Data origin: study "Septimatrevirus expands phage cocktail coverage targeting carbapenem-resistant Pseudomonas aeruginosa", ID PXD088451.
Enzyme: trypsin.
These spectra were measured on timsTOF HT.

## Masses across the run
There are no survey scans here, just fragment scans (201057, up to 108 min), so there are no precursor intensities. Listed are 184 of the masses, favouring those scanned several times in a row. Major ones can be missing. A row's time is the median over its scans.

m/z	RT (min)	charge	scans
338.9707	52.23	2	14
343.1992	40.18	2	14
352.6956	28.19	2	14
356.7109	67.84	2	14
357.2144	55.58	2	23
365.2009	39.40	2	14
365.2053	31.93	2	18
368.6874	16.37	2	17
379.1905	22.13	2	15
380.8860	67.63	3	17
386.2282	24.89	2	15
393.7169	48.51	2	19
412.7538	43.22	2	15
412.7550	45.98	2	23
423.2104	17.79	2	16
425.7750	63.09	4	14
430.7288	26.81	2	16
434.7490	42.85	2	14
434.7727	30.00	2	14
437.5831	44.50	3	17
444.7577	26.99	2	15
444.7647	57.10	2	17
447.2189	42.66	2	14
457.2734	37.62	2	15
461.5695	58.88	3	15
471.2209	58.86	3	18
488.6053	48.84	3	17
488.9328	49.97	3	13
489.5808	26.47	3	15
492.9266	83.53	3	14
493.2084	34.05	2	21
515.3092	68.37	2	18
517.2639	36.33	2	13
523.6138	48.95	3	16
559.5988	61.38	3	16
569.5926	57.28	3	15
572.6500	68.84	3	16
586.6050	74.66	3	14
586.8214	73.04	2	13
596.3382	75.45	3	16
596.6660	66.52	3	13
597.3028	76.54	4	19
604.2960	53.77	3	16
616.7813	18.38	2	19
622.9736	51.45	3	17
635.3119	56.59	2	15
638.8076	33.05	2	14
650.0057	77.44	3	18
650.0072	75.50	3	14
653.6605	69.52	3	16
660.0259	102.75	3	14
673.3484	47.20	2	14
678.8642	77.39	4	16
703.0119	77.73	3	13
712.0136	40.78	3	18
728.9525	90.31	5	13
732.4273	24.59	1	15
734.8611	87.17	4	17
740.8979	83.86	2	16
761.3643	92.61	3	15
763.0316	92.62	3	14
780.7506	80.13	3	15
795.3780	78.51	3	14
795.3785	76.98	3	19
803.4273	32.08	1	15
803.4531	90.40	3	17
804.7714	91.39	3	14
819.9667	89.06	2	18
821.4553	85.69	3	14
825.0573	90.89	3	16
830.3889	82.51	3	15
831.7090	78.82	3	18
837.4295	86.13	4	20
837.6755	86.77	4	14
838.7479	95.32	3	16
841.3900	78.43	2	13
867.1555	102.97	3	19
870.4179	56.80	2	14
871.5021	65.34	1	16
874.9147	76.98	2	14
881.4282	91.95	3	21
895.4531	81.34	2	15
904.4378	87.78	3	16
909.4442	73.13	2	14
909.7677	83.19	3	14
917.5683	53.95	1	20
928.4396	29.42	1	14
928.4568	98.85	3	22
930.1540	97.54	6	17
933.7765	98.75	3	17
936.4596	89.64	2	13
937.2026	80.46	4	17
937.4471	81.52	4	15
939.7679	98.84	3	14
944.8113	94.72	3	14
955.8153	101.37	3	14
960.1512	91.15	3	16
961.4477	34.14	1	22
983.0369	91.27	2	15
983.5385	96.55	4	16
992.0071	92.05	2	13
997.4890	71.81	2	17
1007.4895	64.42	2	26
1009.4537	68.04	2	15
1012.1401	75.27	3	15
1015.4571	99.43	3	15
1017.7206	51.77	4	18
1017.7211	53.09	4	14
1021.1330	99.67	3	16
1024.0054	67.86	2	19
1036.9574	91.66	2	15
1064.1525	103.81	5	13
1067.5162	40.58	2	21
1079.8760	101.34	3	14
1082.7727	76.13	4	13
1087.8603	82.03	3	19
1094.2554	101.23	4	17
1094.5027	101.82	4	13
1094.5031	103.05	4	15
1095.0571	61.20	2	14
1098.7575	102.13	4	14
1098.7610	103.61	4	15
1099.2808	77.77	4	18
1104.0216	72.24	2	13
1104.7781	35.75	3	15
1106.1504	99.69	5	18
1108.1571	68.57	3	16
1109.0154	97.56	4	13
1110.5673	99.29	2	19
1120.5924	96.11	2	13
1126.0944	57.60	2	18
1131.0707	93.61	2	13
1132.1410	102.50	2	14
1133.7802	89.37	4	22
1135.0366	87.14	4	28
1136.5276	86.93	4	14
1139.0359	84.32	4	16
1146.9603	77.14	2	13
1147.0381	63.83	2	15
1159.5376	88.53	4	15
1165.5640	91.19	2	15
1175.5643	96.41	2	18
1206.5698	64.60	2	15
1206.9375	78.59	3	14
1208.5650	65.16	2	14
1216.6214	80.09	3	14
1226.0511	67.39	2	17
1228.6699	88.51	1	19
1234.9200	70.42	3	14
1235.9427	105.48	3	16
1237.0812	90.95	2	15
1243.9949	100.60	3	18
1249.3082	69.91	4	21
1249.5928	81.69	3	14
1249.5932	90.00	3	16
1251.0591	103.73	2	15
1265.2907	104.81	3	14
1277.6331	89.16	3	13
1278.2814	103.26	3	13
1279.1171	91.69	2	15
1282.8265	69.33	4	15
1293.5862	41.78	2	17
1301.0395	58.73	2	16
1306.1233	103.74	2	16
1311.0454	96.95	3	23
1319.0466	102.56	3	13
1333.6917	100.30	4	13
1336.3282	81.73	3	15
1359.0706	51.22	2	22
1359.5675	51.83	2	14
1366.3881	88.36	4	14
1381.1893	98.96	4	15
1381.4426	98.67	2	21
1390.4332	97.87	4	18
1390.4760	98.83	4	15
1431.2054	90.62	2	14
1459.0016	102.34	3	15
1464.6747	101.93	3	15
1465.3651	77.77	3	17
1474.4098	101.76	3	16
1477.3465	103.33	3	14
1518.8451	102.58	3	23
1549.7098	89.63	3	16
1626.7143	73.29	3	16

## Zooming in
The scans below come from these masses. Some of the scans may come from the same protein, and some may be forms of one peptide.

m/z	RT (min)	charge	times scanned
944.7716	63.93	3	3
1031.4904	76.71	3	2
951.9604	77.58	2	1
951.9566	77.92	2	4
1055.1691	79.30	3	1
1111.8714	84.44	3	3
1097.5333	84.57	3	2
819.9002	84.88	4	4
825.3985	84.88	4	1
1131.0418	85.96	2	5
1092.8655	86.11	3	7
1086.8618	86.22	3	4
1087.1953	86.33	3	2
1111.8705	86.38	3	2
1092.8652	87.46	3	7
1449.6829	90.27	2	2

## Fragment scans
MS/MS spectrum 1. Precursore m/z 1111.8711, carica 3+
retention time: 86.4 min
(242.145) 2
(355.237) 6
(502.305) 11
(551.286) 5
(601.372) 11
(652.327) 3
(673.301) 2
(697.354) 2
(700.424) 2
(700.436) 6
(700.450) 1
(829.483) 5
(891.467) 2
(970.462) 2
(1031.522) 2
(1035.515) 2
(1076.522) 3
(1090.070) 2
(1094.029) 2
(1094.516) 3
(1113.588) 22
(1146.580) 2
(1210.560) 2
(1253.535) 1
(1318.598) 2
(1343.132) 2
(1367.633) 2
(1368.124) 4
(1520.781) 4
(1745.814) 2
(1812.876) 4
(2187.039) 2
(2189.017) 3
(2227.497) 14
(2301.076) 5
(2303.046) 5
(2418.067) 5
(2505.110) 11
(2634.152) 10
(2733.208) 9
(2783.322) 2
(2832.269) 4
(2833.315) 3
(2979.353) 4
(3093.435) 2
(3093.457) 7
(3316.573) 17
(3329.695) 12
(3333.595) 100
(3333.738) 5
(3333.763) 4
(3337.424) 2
Call: [+57.0215]-IALFVVESDDPDYYEKPFNPDGITPGSYK 40%; alternatively none of these 60%
Fragment matches:
242.15 → b_2
355.24 → b_3
502.31 → b_4
551.29 → y_5
601.37 → b_5
652.33 → y_6
700.44 → b_6
829.48 → b_7
1031.52 → b_9
1094.52 → y_19²⁺
1146.58 → b_10
1520.78 → y_14
1812.88 → y_16
2303.05 → y_20
2418.07 → y_21
2505.11 → y_22
2634.15 → y_23
2733.21 → y_24
2783.32 → b_24
2832.27 → y_25
2979.35 → y_26
3333.60 → precursor

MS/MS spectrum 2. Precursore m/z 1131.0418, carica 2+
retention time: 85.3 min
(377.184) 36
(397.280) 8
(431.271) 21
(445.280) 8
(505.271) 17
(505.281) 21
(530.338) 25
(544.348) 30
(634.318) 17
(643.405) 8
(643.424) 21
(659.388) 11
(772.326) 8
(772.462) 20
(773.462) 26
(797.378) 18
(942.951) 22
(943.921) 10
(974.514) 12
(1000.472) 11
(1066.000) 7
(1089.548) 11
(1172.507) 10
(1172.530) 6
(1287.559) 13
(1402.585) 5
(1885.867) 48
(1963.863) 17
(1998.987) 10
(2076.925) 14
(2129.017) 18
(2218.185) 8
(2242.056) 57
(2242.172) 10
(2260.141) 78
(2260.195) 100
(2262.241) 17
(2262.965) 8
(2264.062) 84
Call: IALFVVESDDPDYYEKPFN 99%
Fragment matches:
377.18 → y_3
445.28 → b_4
505.28 → y_4
544.35 → b_5
634.32 → y_5
643.42 → b_6
772.46 → b_7
797.38 → y_6
942.95 → b_16²⁺
974.51 → b_9
1066.00 → y_18-NH3²⁺
1089.55 → b_10
1172.53 → y_9
1287.56 → y_10
1402.59 → y_11
1963.86 → y_16
2076.93 → y_17
2129.02 → b_18

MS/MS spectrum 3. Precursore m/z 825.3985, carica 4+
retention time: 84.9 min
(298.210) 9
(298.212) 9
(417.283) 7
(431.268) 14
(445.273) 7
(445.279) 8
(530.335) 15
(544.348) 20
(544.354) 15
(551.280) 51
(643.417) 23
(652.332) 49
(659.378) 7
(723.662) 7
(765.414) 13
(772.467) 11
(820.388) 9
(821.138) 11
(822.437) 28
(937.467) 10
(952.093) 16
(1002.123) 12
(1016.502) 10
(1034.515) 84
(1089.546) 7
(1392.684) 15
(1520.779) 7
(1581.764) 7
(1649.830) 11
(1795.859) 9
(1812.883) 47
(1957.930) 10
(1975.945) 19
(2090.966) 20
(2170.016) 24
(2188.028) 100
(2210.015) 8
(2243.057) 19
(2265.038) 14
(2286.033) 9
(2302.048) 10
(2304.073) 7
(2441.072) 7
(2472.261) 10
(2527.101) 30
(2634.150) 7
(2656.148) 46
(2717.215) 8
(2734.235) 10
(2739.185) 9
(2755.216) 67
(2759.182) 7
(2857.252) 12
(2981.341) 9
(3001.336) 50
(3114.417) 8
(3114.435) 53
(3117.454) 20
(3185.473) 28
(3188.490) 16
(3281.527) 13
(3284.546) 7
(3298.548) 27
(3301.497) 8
Against scan 2, the neutral mass is about 1037.50 Da heavier. Shared peaks include scan 2's b_4, b_5, b_6 and b_7. Shifted by that mass: scan 2's y_16 to 3001.34 (y_26 here), y_17 to 3114.42 (y_27 here).
Call: IALFVVESDDPDYYEKPFNPDGITPGSYK plus a sodium ion in place of a proton (+21.982 Da), site not determined 90%
Fragment matches:
298.21 → b_3
431.27 → int(ALFV)
445.28 → b_4
544.35 → b_5
551.28 → y_5
643.42 → b_6
652.33 → y_6
765.41 → y_7
772.47 → b_7
821.14 → precursor-NH3⁴⁺
822.44 → y_8
937.47 → y_9
952.09 → y_25³⁺
1016.50 → y_10-H2O
1034.52 → y_10
1392.68 → y_13
1520.78 → y_14
1649.83 → y_15
1795.86 → y_16-NH3
1812.88 → y_16
1957.93 → y_17-H2O
1975.95 → y_17
2090.97 → y_18
2170.02 → y_19-H2O
2188.03 → y_19
2265.04 → b_19
2527.10 → y_22
2656.15 → y_23
2755.22 → y_24
3001.34 → y_26
3114.42 → y_27
3185.47 → y_28
3298.55 → precursor

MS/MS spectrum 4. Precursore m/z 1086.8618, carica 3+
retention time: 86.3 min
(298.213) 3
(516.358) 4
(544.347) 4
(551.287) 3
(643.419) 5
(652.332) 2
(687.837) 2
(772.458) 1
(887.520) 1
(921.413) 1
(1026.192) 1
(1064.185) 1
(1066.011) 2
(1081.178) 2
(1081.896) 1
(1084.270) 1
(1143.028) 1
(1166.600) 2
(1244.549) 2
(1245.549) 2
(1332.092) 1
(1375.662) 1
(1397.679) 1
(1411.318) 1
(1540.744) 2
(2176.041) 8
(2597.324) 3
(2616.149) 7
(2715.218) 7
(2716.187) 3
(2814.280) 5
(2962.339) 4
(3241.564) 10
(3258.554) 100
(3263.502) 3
Call: IALFVVESDDPDYYEKPFNPD[-18.0106]GITPGSYK 20%; alternatively IALFVVESDD[-18.0106]PDYYEKPFNPDGITPGSYK 5%; alternatively IALFVVESDDPD[-18.0106]YYEKPFNPDGITPGSYK 5%; alternatively none of these 70%
Fragment matches (first sequence):
298.21 → b_3
516.36 → a_5
544.35 → b_5
551.29 → y_5
643.42 → b_6
652.33 → y_6
687.84 → y_13²⁺
772.46 → b_7
1081.18 → precursor-NH3³⁺
1143.03 → y_20²⁺
2616.15 → y_23
2715.22 → y_24
2814.28 → y_25
3258.55 → precursor

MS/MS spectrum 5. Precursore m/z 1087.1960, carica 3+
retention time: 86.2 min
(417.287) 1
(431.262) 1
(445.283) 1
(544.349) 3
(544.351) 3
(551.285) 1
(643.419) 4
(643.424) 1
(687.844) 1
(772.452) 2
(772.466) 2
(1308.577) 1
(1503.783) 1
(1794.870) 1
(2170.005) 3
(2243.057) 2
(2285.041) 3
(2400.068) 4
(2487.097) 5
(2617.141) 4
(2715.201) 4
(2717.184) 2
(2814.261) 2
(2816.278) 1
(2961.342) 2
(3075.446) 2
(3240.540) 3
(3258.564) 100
Call: none found

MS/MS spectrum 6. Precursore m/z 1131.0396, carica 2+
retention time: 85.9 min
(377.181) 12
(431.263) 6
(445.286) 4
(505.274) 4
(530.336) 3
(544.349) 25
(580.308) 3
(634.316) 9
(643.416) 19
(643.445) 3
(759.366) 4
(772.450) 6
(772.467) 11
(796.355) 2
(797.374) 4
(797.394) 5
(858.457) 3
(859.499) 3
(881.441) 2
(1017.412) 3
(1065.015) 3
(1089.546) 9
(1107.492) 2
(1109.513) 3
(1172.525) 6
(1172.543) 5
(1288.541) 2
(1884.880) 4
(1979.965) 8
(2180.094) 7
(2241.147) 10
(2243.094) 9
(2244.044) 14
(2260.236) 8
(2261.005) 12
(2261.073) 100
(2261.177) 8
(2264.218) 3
The same precursor as scan 2. Recurring here: that scan's b_6, b_7, b_10, y_3, y_4, y_5, y_6 and y_9.
Call: IALFVVESDDPDYYEKPFN 99%
Fragment matches:
377.18 → y_3
431.26 → int(ALFV)
445.29 → b_4
505.27 → y_4
544.35 → b_5
634.32 → y_5
643.42 → b_6
772.47 → b_7
796.36 → int(PDYYEK)
797.37 → y_6
859.50 → b_8
1065.02 → b_18²⁺
1089.55 → b_10
1172.53 → y_9
1884.88 → b_16
2261.07 → precursor

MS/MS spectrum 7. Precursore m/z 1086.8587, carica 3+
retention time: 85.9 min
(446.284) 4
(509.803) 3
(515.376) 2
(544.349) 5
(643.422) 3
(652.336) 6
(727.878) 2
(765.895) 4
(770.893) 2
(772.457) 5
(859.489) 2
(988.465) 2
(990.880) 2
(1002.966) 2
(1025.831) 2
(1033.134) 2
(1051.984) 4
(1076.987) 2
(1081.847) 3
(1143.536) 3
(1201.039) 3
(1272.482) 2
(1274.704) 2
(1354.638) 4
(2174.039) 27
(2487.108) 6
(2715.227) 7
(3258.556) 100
Call: IALFVVESD[-18.0106]DPDYYEKPFNPDGITPGSYK 10%; alternatively IALFVVESDD[-18.0106]PDYYEKPFNPDGITPGSYK 10%; alternatively IALFVVESDDPD[-18.0106]YYEKPFNPDGITPGSYK 10%; alternatively none of these 70%
Fragment matches (first sequence):
544.35 → b_5
643.42 → b_6
652.34 → y_6
772.46 → b_7
859.49 → b_8
988.47 → y_17²⁺
1143.54 → y_20-NH3²⁺
1354.64 → b_24²⁺
2487.11 → y_22
2715.23 → y_24
3258.56 → precursor

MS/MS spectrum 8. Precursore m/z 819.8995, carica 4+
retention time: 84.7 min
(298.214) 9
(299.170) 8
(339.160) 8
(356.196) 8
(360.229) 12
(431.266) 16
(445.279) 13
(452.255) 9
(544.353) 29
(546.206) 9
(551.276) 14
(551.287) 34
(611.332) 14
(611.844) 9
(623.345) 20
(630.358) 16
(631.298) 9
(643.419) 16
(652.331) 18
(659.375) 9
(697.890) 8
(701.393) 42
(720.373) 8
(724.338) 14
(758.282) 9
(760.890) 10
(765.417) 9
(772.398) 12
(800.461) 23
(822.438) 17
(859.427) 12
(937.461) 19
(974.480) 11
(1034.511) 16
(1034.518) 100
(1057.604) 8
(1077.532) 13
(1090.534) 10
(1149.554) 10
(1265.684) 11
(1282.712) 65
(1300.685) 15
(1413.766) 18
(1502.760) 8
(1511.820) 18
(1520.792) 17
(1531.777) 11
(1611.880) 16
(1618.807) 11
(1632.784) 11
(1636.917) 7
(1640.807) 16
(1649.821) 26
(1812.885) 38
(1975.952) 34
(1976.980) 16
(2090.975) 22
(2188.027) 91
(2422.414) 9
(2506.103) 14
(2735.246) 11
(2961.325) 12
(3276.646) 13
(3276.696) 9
Compared with scan 3, this peptide measures about 22.00 Da lighter. The peaks in common include scan 3's y_8, y_9, y_10, y_15, y_16, y_17, y_18 and y_19.
Call: IALFVVESDDPDYYEKPFNPDGITPGSYK 99%
Fragment matches:
298.21 → b_3
360.23 → int(LFV)
431.27 → int(ALFV)
445.28 → b_4
544.35 → b_5
551.29 → y_5
643.42 → b_6
652.33 → y_6
760.89 → y_14²⁺
765.42 → y_7
822.44 → y_8
937.46 → y_9
1034.52 → y_10
1502.76 → y_14-H2O
1632.78 → y_15-NH3
1649.82 → y_15
1812.89 → y_16
1975.95 → y_17
2090.98 → y_18
2188.03 → y_19

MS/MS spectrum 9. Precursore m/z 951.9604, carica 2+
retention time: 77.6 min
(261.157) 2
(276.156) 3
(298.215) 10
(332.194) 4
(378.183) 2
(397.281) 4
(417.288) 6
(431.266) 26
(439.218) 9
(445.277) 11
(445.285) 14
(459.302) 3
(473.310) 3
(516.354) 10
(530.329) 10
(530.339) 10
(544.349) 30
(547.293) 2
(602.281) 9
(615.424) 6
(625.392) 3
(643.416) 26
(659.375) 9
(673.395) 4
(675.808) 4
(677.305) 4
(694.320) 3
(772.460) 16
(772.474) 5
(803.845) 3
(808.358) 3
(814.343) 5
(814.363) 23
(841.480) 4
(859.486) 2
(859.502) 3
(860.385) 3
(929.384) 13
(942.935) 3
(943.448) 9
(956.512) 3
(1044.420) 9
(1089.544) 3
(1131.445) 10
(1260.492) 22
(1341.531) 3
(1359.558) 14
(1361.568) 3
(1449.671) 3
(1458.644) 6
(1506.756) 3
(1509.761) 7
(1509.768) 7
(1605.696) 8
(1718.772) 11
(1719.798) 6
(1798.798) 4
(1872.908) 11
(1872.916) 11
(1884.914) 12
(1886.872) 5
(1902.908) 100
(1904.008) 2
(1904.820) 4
Compared with scan 6, the neutral mass is about 358.16 Da lighter. The peaks in common include scan 6's b_4, b_5, b_6, b_7, b_8 and b_10. Shifted by that mass: scan 6's y_5 to 276.16 (y_2 here), y_6 to 439.22 (y_3 here), y_9 to 814.36 (y_6 here).
Call: IALFVVESDDPDYYEK 99%
Fragment matches:
276.16 → y_2
298.22 → b_3
417.29 → a_4
431.27 → int(ALFV)
439.22 → y_3
445.29 → b_4
516.35 → a_5
544.35 → b_5
602.28 → y_4
615.42 → a_6
643.42 → b_6
772.46 → b_7
814.36 → y_6
841.48 → b_8-H2O
859.49 → b_8
929.38 → y_7
943.45 → precursor-NH3²⁺
956.51 → b_9-H2O
1044.42 → y_8
1089.54 → b_10
1131.45 → y_9
1260.49 → y_10
1359.56 → y_11
1605.70 → y_13
1718.77 → y_14
1902.91 → precursor

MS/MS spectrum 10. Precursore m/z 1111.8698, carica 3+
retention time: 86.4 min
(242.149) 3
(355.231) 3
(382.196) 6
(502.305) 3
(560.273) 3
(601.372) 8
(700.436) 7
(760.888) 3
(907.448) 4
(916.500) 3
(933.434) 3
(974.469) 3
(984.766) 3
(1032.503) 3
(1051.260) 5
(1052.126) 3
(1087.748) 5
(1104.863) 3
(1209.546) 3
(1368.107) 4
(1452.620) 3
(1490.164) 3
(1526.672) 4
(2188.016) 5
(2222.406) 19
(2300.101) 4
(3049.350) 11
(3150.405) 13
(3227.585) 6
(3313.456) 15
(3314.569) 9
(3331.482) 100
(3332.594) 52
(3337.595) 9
Call: [+57.0215]-IALFVVESDDPDYYEKPFNPDGITPGSYK 35%; alternatively none of these 65%
Fragment matches:
242.15 → b_2
355.23 → b_3
502.31 → b_4
601.37 → b_5
700.44 → b_6
760.89 → y_14²⁺
916.50 → b_8
1209.55 → y_21²⁺
1490.16 → y_26²⁺
2188.02 → y_19
2300.10 → b_19

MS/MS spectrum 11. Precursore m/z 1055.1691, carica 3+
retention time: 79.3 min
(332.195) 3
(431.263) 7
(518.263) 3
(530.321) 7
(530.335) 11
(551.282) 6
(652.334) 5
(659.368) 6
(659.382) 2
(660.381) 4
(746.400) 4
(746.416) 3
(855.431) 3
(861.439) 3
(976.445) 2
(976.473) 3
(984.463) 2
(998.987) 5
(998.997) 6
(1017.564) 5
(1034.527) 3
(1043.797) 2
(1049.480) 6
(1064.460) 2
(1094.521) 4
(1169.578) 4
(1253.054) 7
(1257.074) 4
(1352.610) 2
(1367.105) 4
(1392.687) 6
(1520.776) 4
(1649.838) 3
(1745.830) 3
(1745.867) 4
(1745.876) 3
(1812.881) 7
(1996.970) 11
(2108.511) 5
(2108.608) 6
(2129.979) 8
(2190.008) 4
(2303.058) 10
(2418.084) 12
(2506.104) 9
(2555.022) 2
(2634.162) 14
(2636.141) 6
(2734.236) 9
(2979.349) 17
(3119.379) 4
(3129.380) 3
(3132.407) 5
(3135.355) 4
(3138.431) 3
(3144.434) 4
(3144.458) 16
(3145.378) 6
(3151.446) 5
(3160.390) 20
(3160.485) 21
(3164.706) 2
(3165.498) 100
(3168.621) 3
Relative to scan 8, this peptide measures about 113.08 Da lighter. Recurring here: that scan's y_5, y_6, y_10, y_15 and y_16. Shifted by that mass: that scan's b_4 to 332.20 (b_3 here), b_5 to 431.26 (b_4 here), b_6 to 530.34 (b_5 here).
Call: ALFVVESDDPDYYEKPFNPDGITPGSYK 99%
Fragment matches:
332.20 → b_3
431.26 → b_4
518.26 → int(YEKP)
530.34 → b_5
551.28 → y_5
652.33 → y_6
659.38 → b_6
746.42 → b_7
861.44 → b_8
976.47 → b_9
1034.53 → y_10
1049.48 → precursor-NH3³⁺
1094.52 → y_19²⁺
1253.05 → y_22²⁺
1367.11 → y_24²⁺
1392.69 → y_13
1520.78 → y_14
1649.84 → y_15
1812.88 → y_16
2129.98 → b_18
2303.06 → y_20
2418.08 → y_21
2634.16 → y_23
2979.35 → y_26

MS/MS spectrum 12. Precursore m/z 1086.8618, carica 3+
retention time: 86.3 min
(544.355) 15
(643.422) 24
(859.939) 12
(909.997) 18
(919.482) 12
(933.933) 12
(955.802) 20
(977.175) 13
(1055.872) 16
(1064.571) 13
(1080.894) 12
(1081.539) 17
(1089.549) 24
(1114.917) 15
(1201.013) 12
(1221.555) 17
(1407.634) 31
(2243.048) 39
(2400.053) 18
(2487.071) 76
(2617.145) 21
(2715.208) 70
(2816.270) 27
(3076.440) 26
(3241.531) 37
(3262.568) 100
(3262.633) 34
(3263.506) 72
Call: IALFVVESDDPD[-18.0106]YYEKPFNPDGITPGSYK 10%; alternatively IALFVVESDDPDYYEKPFNPDGIT[-18.0106]PGSYK 5%; alternatively IALFVVESDDPDYYEKPFNPD[-18.0106]GITPGSYK 5%; alternatively IALFVVESDDPDYYEKPFNPDGITPGS[-18.0106]YK 5%; alternatively none of these 75%
Fragment matches (first sequence):
544.36 → b_5
643.42 → b_6
933.93 → b_16²⁺
1089.55 → b_10
1407.63 → y_25²⁺
2400.05 → y_21
2487.07 → y_22
2715.21 → y_24

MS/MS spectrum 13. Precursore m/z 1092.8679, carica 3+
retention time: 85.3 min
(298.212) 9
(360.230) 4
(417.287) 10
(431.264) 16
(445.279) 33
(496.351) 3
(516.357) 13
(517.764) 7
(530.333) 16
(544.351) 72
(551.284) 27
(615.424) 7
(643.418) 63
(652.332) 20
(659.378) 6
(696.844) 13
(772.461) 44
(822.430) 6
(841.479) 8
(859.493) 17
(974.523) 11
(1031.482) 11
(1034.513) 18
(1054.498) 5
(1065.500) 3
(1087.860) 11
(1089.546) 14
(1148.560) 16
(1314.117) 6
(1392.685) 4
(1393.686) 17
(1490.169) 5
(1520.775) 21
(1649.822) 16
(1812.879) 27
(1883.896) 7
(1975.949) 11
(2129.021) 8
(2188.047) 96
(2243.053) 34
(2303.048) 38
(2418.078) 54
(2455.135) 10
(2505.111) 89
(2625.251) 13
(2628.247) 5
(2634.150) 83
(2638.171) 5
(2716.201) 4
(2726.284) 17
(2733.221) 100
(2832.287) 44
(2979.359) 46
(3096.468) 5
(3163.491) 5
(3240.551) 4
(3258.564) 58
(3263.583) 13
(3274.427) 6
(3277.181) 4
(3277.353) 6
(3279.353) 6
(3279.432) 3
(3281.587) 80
Same neutral mass as scan 8, in a different charge state. Shared peaks include scan 8's y_5, y_6, y_8, y_10, y_15, y_16, y_17 and y_19.
Call: IALFVVESDDPDYYEKPFNPDGITPGSYK 99%
Fragment matches:
298.21 → b_3
360.23 → int(LFV)
417.29 → a_4
431.26 → int(ALFV)
445.28 → b_4
516.36 → a_5
517.76 → y_10²⁺
544.35 → b_5
551.28 → y_5
615.42 → a_6
643.42 → b_6
652.33 → y_6
696.84 → y_13²⁺
772.46 → b_7
822.43 → y_8
841.48 → b_8-H2O
859.49 → b_8
974.52 → b_9
1031.48 → y_27³⁺
1034.51 → y_10
1089.55 → b_10
1148.56 → y_11
1392.69 → y_13
1490.17 → y_26²⁺
1520.78 → y_14
1649.82 → y_15
1812.88 → y_16
1975.95 → y_17
2129.02 → b_18
2188.05 → y_19
2243.05 → b_19
2303.05 → y_20
2418.08 → y_21
2455.14 → b_21
2505.11 → y_22
2625.25 → b_23
2634.15 → y_23
2716.20 → y_24-NH3
2726.28 → b_24
2733.22 → y_24
2832.29 → y_25
2979.36 → y_26
3163.49 → y_28

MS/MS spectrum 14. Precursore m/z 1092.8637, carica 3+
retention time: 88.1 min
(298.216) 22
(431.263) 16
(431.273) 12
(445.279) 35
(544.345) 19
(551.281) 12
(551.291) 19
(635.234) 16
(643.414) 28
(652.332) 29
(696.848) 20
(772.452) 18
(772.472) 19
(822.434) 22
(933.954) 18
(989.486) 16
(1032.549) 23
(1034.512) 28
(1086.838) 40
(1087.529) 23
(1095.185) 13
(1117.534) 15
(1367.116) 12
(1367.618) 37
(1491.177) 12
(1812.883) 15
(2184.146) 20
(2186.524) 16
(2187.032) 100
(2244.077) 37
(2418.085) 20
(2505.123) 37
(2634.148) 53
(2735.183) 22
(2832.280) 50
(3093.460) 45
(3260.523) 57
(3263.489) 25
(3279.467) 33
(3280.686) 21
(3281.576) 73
Same neutral mass as scan 8, in a different charge state, but 3 min later. Recurring here: that scan's b_4, b_5, b_6, y_5, y_6, y_8, y_10 and y_16.
Call: IALFVVESDDPDYYEKPFNPDGITPGSYK 90%
Fragment matches:
298.22 → b_3
431.26 → int(ALFV)
445.28 → b_4
544.35 → b_5
551.28 → y_5
643.41 → b_6
652.33 → y_6
696.85 → y_13²⁺
772.45 → b_7
822.43 → y_8
933.95 → b_16-H2O²⁺
1034.51 → y_10
1086.84 → precursor-H2O³⁺
1367.12 → y_24²⁺
1367.62 → y_24²⁺+i
1812.88 → y_16
2418.09 → y_21
2505.12 → y_22
2634.15 → y_23
2832.28 → y_25

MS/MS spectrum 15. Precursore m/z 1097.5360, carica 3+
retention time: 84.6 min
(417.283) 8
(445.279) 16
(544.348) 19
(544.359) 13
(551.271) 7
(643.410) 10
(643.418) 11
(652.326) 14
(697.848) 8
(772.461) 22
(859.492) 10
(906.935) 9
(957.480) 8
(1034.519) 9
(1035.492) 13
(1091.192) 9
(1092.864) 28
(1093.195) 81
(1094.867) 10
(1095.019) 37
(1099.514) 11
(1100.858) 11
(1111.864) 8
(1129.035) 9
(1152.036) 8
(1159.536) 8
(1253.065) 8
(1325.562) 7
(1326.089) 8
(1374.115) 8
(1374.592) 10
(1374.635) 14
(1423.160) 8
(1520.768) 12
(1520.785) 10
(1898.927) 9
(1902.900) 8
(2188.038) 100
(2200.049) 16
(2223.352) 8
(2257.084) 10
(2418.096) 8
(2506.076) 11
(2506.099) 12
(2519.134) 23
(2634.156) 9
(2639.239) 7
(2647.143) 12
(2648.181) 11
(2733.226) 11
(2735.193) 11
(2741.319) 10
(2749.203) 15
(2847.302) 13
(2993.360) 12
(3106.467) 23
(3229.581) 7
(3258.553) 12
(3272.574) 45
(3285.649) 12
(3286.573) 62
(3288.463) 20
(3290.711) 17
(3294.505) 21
Call: none found

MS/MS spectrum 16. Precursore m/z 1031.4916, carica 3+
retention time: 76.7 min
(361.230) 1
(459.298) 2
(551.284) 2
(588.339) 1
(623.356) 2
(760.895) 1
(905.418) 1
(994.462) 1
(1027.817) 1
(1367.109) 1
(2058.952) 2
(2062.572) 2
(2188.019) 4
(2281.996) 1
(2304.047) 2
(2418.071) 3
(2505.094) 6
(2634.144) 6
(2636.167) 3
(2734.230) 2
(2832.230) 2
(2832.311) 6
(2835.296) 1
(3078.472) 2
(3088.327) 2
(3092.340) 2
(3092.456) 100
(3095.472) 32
Relative to scan 11, this peptide measures about 71.03 Da lighter. Shared peaks include that scan's y_5, y_21, y_23 and y_24²⁺. Moved by the same mass: scan 11's b_5 to 459.30 (b_4 here), b_6 to 588.34 (b_5 here), b_18 to 2058.95 (b_17 here).
Call: LFVVESDDPDYYEKPFNPDGITPGSYK 90%
Fragment matches:
459.30 → b_4
551.28 → y_5
588.34 → b_5
760.90 → y_14²⁺
905.42 → b_8
1367.11 → y_24²⁺
2058.95 → b_17
2188.02 → y_19
2418.07 → y_21
2505.09 → y_22
2634.14 → y_23
2832.31 → y_25
3092.46 → precursor

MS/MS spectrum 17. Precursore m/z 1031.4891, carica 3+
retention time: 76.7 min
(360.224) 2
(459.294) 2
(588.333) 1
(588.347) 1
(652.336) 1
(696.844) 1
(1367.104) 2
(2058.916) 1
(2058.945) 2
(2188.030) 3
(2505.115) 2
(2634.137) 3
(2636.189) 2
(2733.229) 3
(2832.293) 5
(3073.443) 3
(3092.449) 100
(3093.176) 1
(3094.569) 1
Same precursor as scan 16 and at about the same time. Shared peaks include that scan's b_4, b_5, b_17, y_19, y_22, y_23, y_24²⁺ and y_25.
Call: LFVVESDDPDYYEKPFNPDGITPGSYK 90%
Fragment matches:
360.22 → b_3
459.29 → b_4
588.33 → b_5
652.34 → y_6
696.84 → y_13²⁺
1367.10 → y_24²⁺
2058.95 → b_17
2188.03 → y_19
2505.12 → y_22
2634.14 → y_23
2733.23 → y_24
2832.29 → y_25
3092.45 → precursor

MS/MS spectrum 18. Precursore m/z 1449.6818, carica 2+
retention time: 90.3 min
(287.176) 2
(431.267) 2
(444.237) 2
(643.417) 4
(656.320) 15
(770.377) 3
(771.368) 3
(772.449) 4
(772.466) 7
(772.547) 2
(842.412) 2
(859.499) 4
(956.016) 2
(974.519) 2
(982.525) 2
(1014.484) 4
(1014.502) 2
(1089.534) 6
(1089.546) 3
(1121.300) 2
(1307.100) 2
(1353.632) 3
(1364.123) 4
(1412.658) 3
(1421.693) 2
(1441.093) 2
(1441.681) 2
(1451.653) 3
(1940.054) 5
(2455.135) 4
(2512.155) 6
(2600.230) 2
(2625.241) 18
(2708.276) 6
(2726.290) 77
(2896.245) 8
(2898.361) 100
Compared with scan 13, the neutral mass is about 378.23 Da lighter. Shared peaks include that scan's b_6, b_7, b_8, b_9, b_10, b_21, b_23 and b_24.
Call: IALFVVESDDPDYYEKPFNPDGITPG 90%
Fragment matches:
431.27 → int(ALFV)
643.42 → b_6
656.32 → y_7
770.38 → y_8
772.47 → b_7
859.50 → b_8
974.52 → b_9
1014.48 → y_10
1089.55 → b_10
2455.14 → b_21
2512.16 → b_22
2625.24 → b_23
2708.28 → b_24-H2O
2726.29 → b_24
2898.36 → precursor

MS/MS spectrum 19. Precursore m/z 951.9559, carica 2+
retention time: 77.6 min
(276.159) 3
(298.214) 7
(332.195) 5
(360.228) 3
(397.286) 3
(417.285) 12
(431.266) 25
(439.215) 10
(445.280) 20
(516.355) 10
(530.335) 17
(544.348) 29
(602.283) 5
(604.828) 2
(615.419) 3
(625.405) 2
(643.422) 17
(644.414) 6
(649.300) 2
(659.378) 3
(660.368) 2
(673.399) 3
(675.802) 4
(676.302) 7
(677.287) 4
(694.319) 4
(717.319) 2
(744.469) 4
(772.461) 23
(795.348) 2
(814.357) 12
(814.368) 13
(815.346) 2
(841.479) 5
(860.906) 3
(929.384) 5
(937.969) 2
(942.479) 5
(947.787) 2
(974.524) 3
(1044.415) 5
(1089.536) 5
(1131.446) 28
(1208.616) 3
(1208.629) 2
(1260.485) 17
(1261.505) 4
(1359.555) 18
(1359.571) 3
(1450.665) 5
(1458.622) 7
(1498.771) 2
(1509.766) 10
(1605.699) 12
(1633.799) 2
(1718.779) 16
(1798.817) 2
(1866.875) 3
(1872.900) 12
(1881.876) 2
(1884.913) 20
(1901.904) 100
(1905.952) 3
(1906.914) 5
The same precursor as scan 9 and at about the same time. The peaks in common include that scan's y_6, y_7, y_8, y_9, y_10, y_11, y_13 and y_14.
Call: IALFVVESDDPDYYEK 99%
Fragment matches:
276.16 → y_2
298.21 → b_3
332.20 → int(ALF)
360.23 → int(LFV)
417.29 → a_4
431.27 → int(ALFV)
439.22 → y_3
445.28 → b_4
516.36 → a_5
544.35 → b_5
602.28 → y_4
615.42 → a_6
625.41 → b_6-H2O
643.42 → b_6
717.32 → y_5
744.47 → a_7
772.46 → b_7
814.36 → y_6
841.48 → b_8-H2O
929.38 → y_7
974.52 → b_9
1044.42 → y_8
1089.54 → b_10
1131.45 → y_9
1260.49 → y_10
1359.56 → y_11
1458.62 → y_12
1605.70 → y_13
1718.78 → y_14

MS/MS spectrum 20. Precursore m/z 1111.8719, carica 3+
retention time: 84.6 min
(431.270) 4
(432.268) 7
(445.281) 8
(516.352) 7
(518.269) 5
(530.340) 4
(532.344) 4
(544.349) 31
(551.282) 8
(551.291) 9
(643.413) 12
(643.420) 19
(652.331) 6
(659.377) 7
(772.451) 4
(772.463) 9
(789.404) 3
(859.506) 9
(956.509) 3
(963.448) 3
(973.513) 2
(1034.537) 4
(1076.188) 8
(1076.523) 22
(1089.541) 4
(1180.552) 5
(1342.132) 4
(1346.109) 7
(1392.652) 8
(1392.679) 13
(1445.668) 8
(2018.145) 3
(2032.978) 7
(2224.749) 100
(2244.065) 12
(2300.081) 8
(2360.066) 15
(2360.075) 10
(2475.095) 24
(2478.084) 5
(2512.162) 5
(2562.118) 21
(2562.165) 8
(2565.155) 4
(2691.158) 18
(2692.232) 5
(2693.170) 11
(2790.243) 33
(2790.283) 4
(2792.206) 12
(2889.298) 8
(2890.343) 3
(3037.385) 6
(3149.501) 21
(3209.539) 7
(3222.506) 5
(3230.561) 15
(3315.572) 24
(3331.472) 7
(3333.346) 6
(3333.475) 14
Against scan 13, the neutral mass is about 57.01 Da heavier. The peaks in common include scan 13's b_5, b_6, b_7, b_8, b_10, y_5, y_6 and y_13. Moved by the same mass: scan 13's b_19 to 2300.08, b_21 to 2512.16, y_17 to 2032.98, y_20 to 2360.08, y_21 to 2475.10.
Call: IALFVVESDDPDYYEK[+57.0215]PFNPDGITPGSYK 90%
Fragment matches:
445.28 → b_4
516.35 → a_5
544.35 → b_5
551.28 → y_5
643.42 → b_6
652.33 → y_6
772.46 → b_7
789.40 → y_14²⁺
859.51 → b_8
956.51 → b_9-H2O
1089.54 → b_10
1180.55 → y_20²⁺
1346.11 → y_23²⁺
1392.68 → y_13
2032.98 → y_17
2300.08 → b_19
2360.08 → y_20
2475.10 → y_21
2512.16 → b_21
2562.12 → y_22
2691.16 → y_23
2790.24 → y_24
2889.30 → y_25
3149.50 → y_27

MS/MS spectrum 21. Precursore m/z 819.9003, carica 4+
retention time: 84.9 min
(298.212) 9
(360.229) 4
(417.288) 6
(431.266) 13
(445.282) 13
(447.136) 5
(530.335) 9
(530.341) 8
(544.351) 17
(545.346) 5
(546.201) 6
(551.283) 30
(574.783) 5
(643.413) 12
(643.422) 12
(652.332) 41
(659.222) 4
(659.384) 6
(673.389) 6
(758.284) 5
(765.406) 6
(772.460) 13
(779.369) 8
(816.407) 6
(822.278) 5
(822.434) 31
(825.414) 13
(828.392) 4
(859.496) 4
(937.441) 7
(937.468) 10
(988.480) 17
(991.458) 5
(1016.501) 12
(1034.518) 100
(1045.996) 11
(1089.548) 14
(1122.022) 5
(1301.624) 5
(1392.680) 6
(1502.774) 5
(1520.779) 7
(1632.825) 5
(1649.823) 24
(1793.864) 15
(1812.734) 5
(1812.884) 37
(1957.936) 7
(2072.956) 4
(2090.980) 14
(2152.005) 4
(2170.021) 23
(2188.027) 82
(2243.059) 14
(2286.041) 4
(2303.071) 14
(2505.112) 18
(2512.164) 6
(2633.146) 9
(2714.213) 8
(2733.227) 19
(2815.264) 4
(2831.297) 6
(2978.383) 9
The same neutral mass as scan 14, in a different charge state, but 3 min earlier. The peaks in common include that scan's b_6, b_7, y_5, y_6, y_8, y_10, y_16 and y_22.
Call: IALFVVESDDPDYYEKPFNPDGITPGSYK 99%
Fragment matches:
298.21 → b_3
360.23 → int(LFV)
417.29 → a_4
431.27 → int(ALFV)
445.28 → b_4
447.14 → int(ESDD)
544.35 → b_5
551.28 → y_5
574.78 → y_11²⁺
643.42 → b_6
652.33 → y_6
765.41 → y_7
772.46 → b_7
816.41 → y_15-H2O²⁺
822.43 → y_8
825.41 → y_15²⁺
859.50 → b_8
937.47 → y_9
988.48 → y_17²⁺
1016.50 → y_10-H2O
1034.52 → y_10
1046.00 → y_18²⁺
1089.55 → b_10
1122.02 → b_19²⁺
1301.62 → b_12
1392.68 → y_13
1502.77 → y_14-H2O
1520.78 → y_14
1649.82 → y_15
1812.88 → y_16
1957.94 → y_17-H2O
2072.96 → y_18-H2O
2090.98 → y_18
2170.02 → y_19-H2O
2188.03 → y_19
2243.06 → b_19
2286.04 → y_20-NH3
2303.07 → y_20
2505.11 → y_22
2512.16 → b_22
2733.23 → y_24
2815.26 → y_25-NH3

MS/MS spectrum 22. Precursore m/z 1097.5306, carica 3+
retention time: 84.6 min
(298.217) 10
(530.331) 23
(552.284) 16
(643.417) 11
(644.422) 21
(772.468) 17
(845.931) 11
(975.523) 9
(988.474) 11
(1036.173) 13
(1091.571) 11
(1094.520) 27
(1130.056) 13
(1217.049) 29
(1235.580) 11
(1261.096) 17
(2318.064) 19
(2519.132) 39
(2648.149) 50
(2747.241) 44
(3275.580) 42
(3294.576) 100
Call: not identified

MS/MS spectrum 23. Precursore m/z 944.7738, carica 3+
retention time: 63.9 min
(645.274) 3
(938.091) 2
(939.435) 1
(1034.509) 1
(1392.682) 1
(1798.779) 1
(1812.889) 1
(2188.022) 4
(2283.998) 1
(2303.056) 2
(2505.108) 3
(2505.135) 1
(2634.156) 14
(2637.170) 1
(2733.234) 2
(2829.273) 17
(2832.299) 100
Relative to scan 17, this peptide measures about 260.15 Da lighter. Recurring here: scan 17's y_19, y_22, y_23 and y_24. Shifted by that mass: scan 17's b_17 to 1798.78 (b_15 here).
Call: VVESDDPDYYEKPFNPDGITPGSYK 90%
Fragment matches:
645.27 → b_6
1034.51 → y_10
1392.68 → y_13
1798.78 → b_15
1812.89 → y_16
2188.02 → y_19
2303.06 → y_20
2505.11 → y_22
2634.16 → y_23
2733.23 → y_24
2832.30 → precursor

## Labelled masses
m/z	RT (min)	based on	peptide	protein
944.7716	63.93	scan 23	VVESDDPDYYEKPFNPDGITPGSYK	Uncharacterized protein (A0A6M4B9T0)
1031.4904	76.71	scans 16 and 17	LFVVESDDPDYYEKPFNPDGITPGSYK	Uncharacterized protein (A0A6M4B9T0)
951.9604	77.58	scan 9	IALFVVESDDPDYYEK	Uncharacterized protein (A0A6M4B9T0)
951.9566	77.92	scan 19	IALFVVESDDPDYYEK	Uncharacterized protein (A0A6M4B9T0)
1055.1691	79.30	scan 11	ALFVVESDDPDYYEKPFNPDGITPGSYK	Uncharacterized protein (A0A6M4B9T0)
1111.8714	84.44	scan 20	IALFVVESDDPDYYEK[+57.0215]PFNPDGITPGSYK	Uncharacterized protein (A0A6M4B9T0)
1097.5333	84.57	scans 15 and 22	unassigned	-
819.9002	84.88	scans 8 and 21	IALFVVESDDPDYYEKPFNPDGITPGSYK	Uncharacterized protein (A0A6M4B9T0)
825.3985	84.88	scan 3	IALFVVESDDPDYYEKPFNPDGITPGSYK with a sodium ion in place of a proton (+21.982 Da) (unlocalised)	Uncharacterized protein (A0A6M4B9T0)
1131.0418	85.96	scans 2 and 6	IALFVVESDDPDYYEKPFN	Uncharacterized protein (A0A6M4B9T0)
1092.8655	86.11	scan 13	IALFVVESDDPDYYEKPFNPDGITPGSYK	Uncharacterized protein (A0A6M4B9T0)
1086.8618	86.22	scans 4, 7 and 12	IALFVVESDDPDYYEKPFNPD[-18.0106]GITPGSYK (only a guess)	Uncharacterized protein (A0A6M4B9T0), if the peptide is right
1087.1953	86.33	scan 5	unassigned	-
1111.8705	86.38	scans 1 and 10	[+57.0215]-IALFVVESDDPDYYEKPFNPDGITPGSYK (only a guess)	Uncharacterized protein (A0A6M4B9T0), if the peptide is right
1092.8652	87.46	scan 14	IALFVVESDDPDYYEKPFNPDGITPGSYK	Uncharacterized protein (A0A6M4B9T0)
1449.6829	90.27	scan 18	IALFVVESDDPDYYEKPFNPDGITPG	Uncharacterized protein (A0A6M4B9T0)

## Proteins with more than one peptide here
- Scans 2, 3, 6, 8, 9, 11, 13, 14, 16, 17, 18, 19, 20, 21 and 23: 7 peptides of Uncharacterized protein (A0A6M4B9T0, Pseudomonas phage Epa15). These scans cover residues 183-211 of its 765 residues. Scans 1, 4, 7, 10 and 12 may belong here too.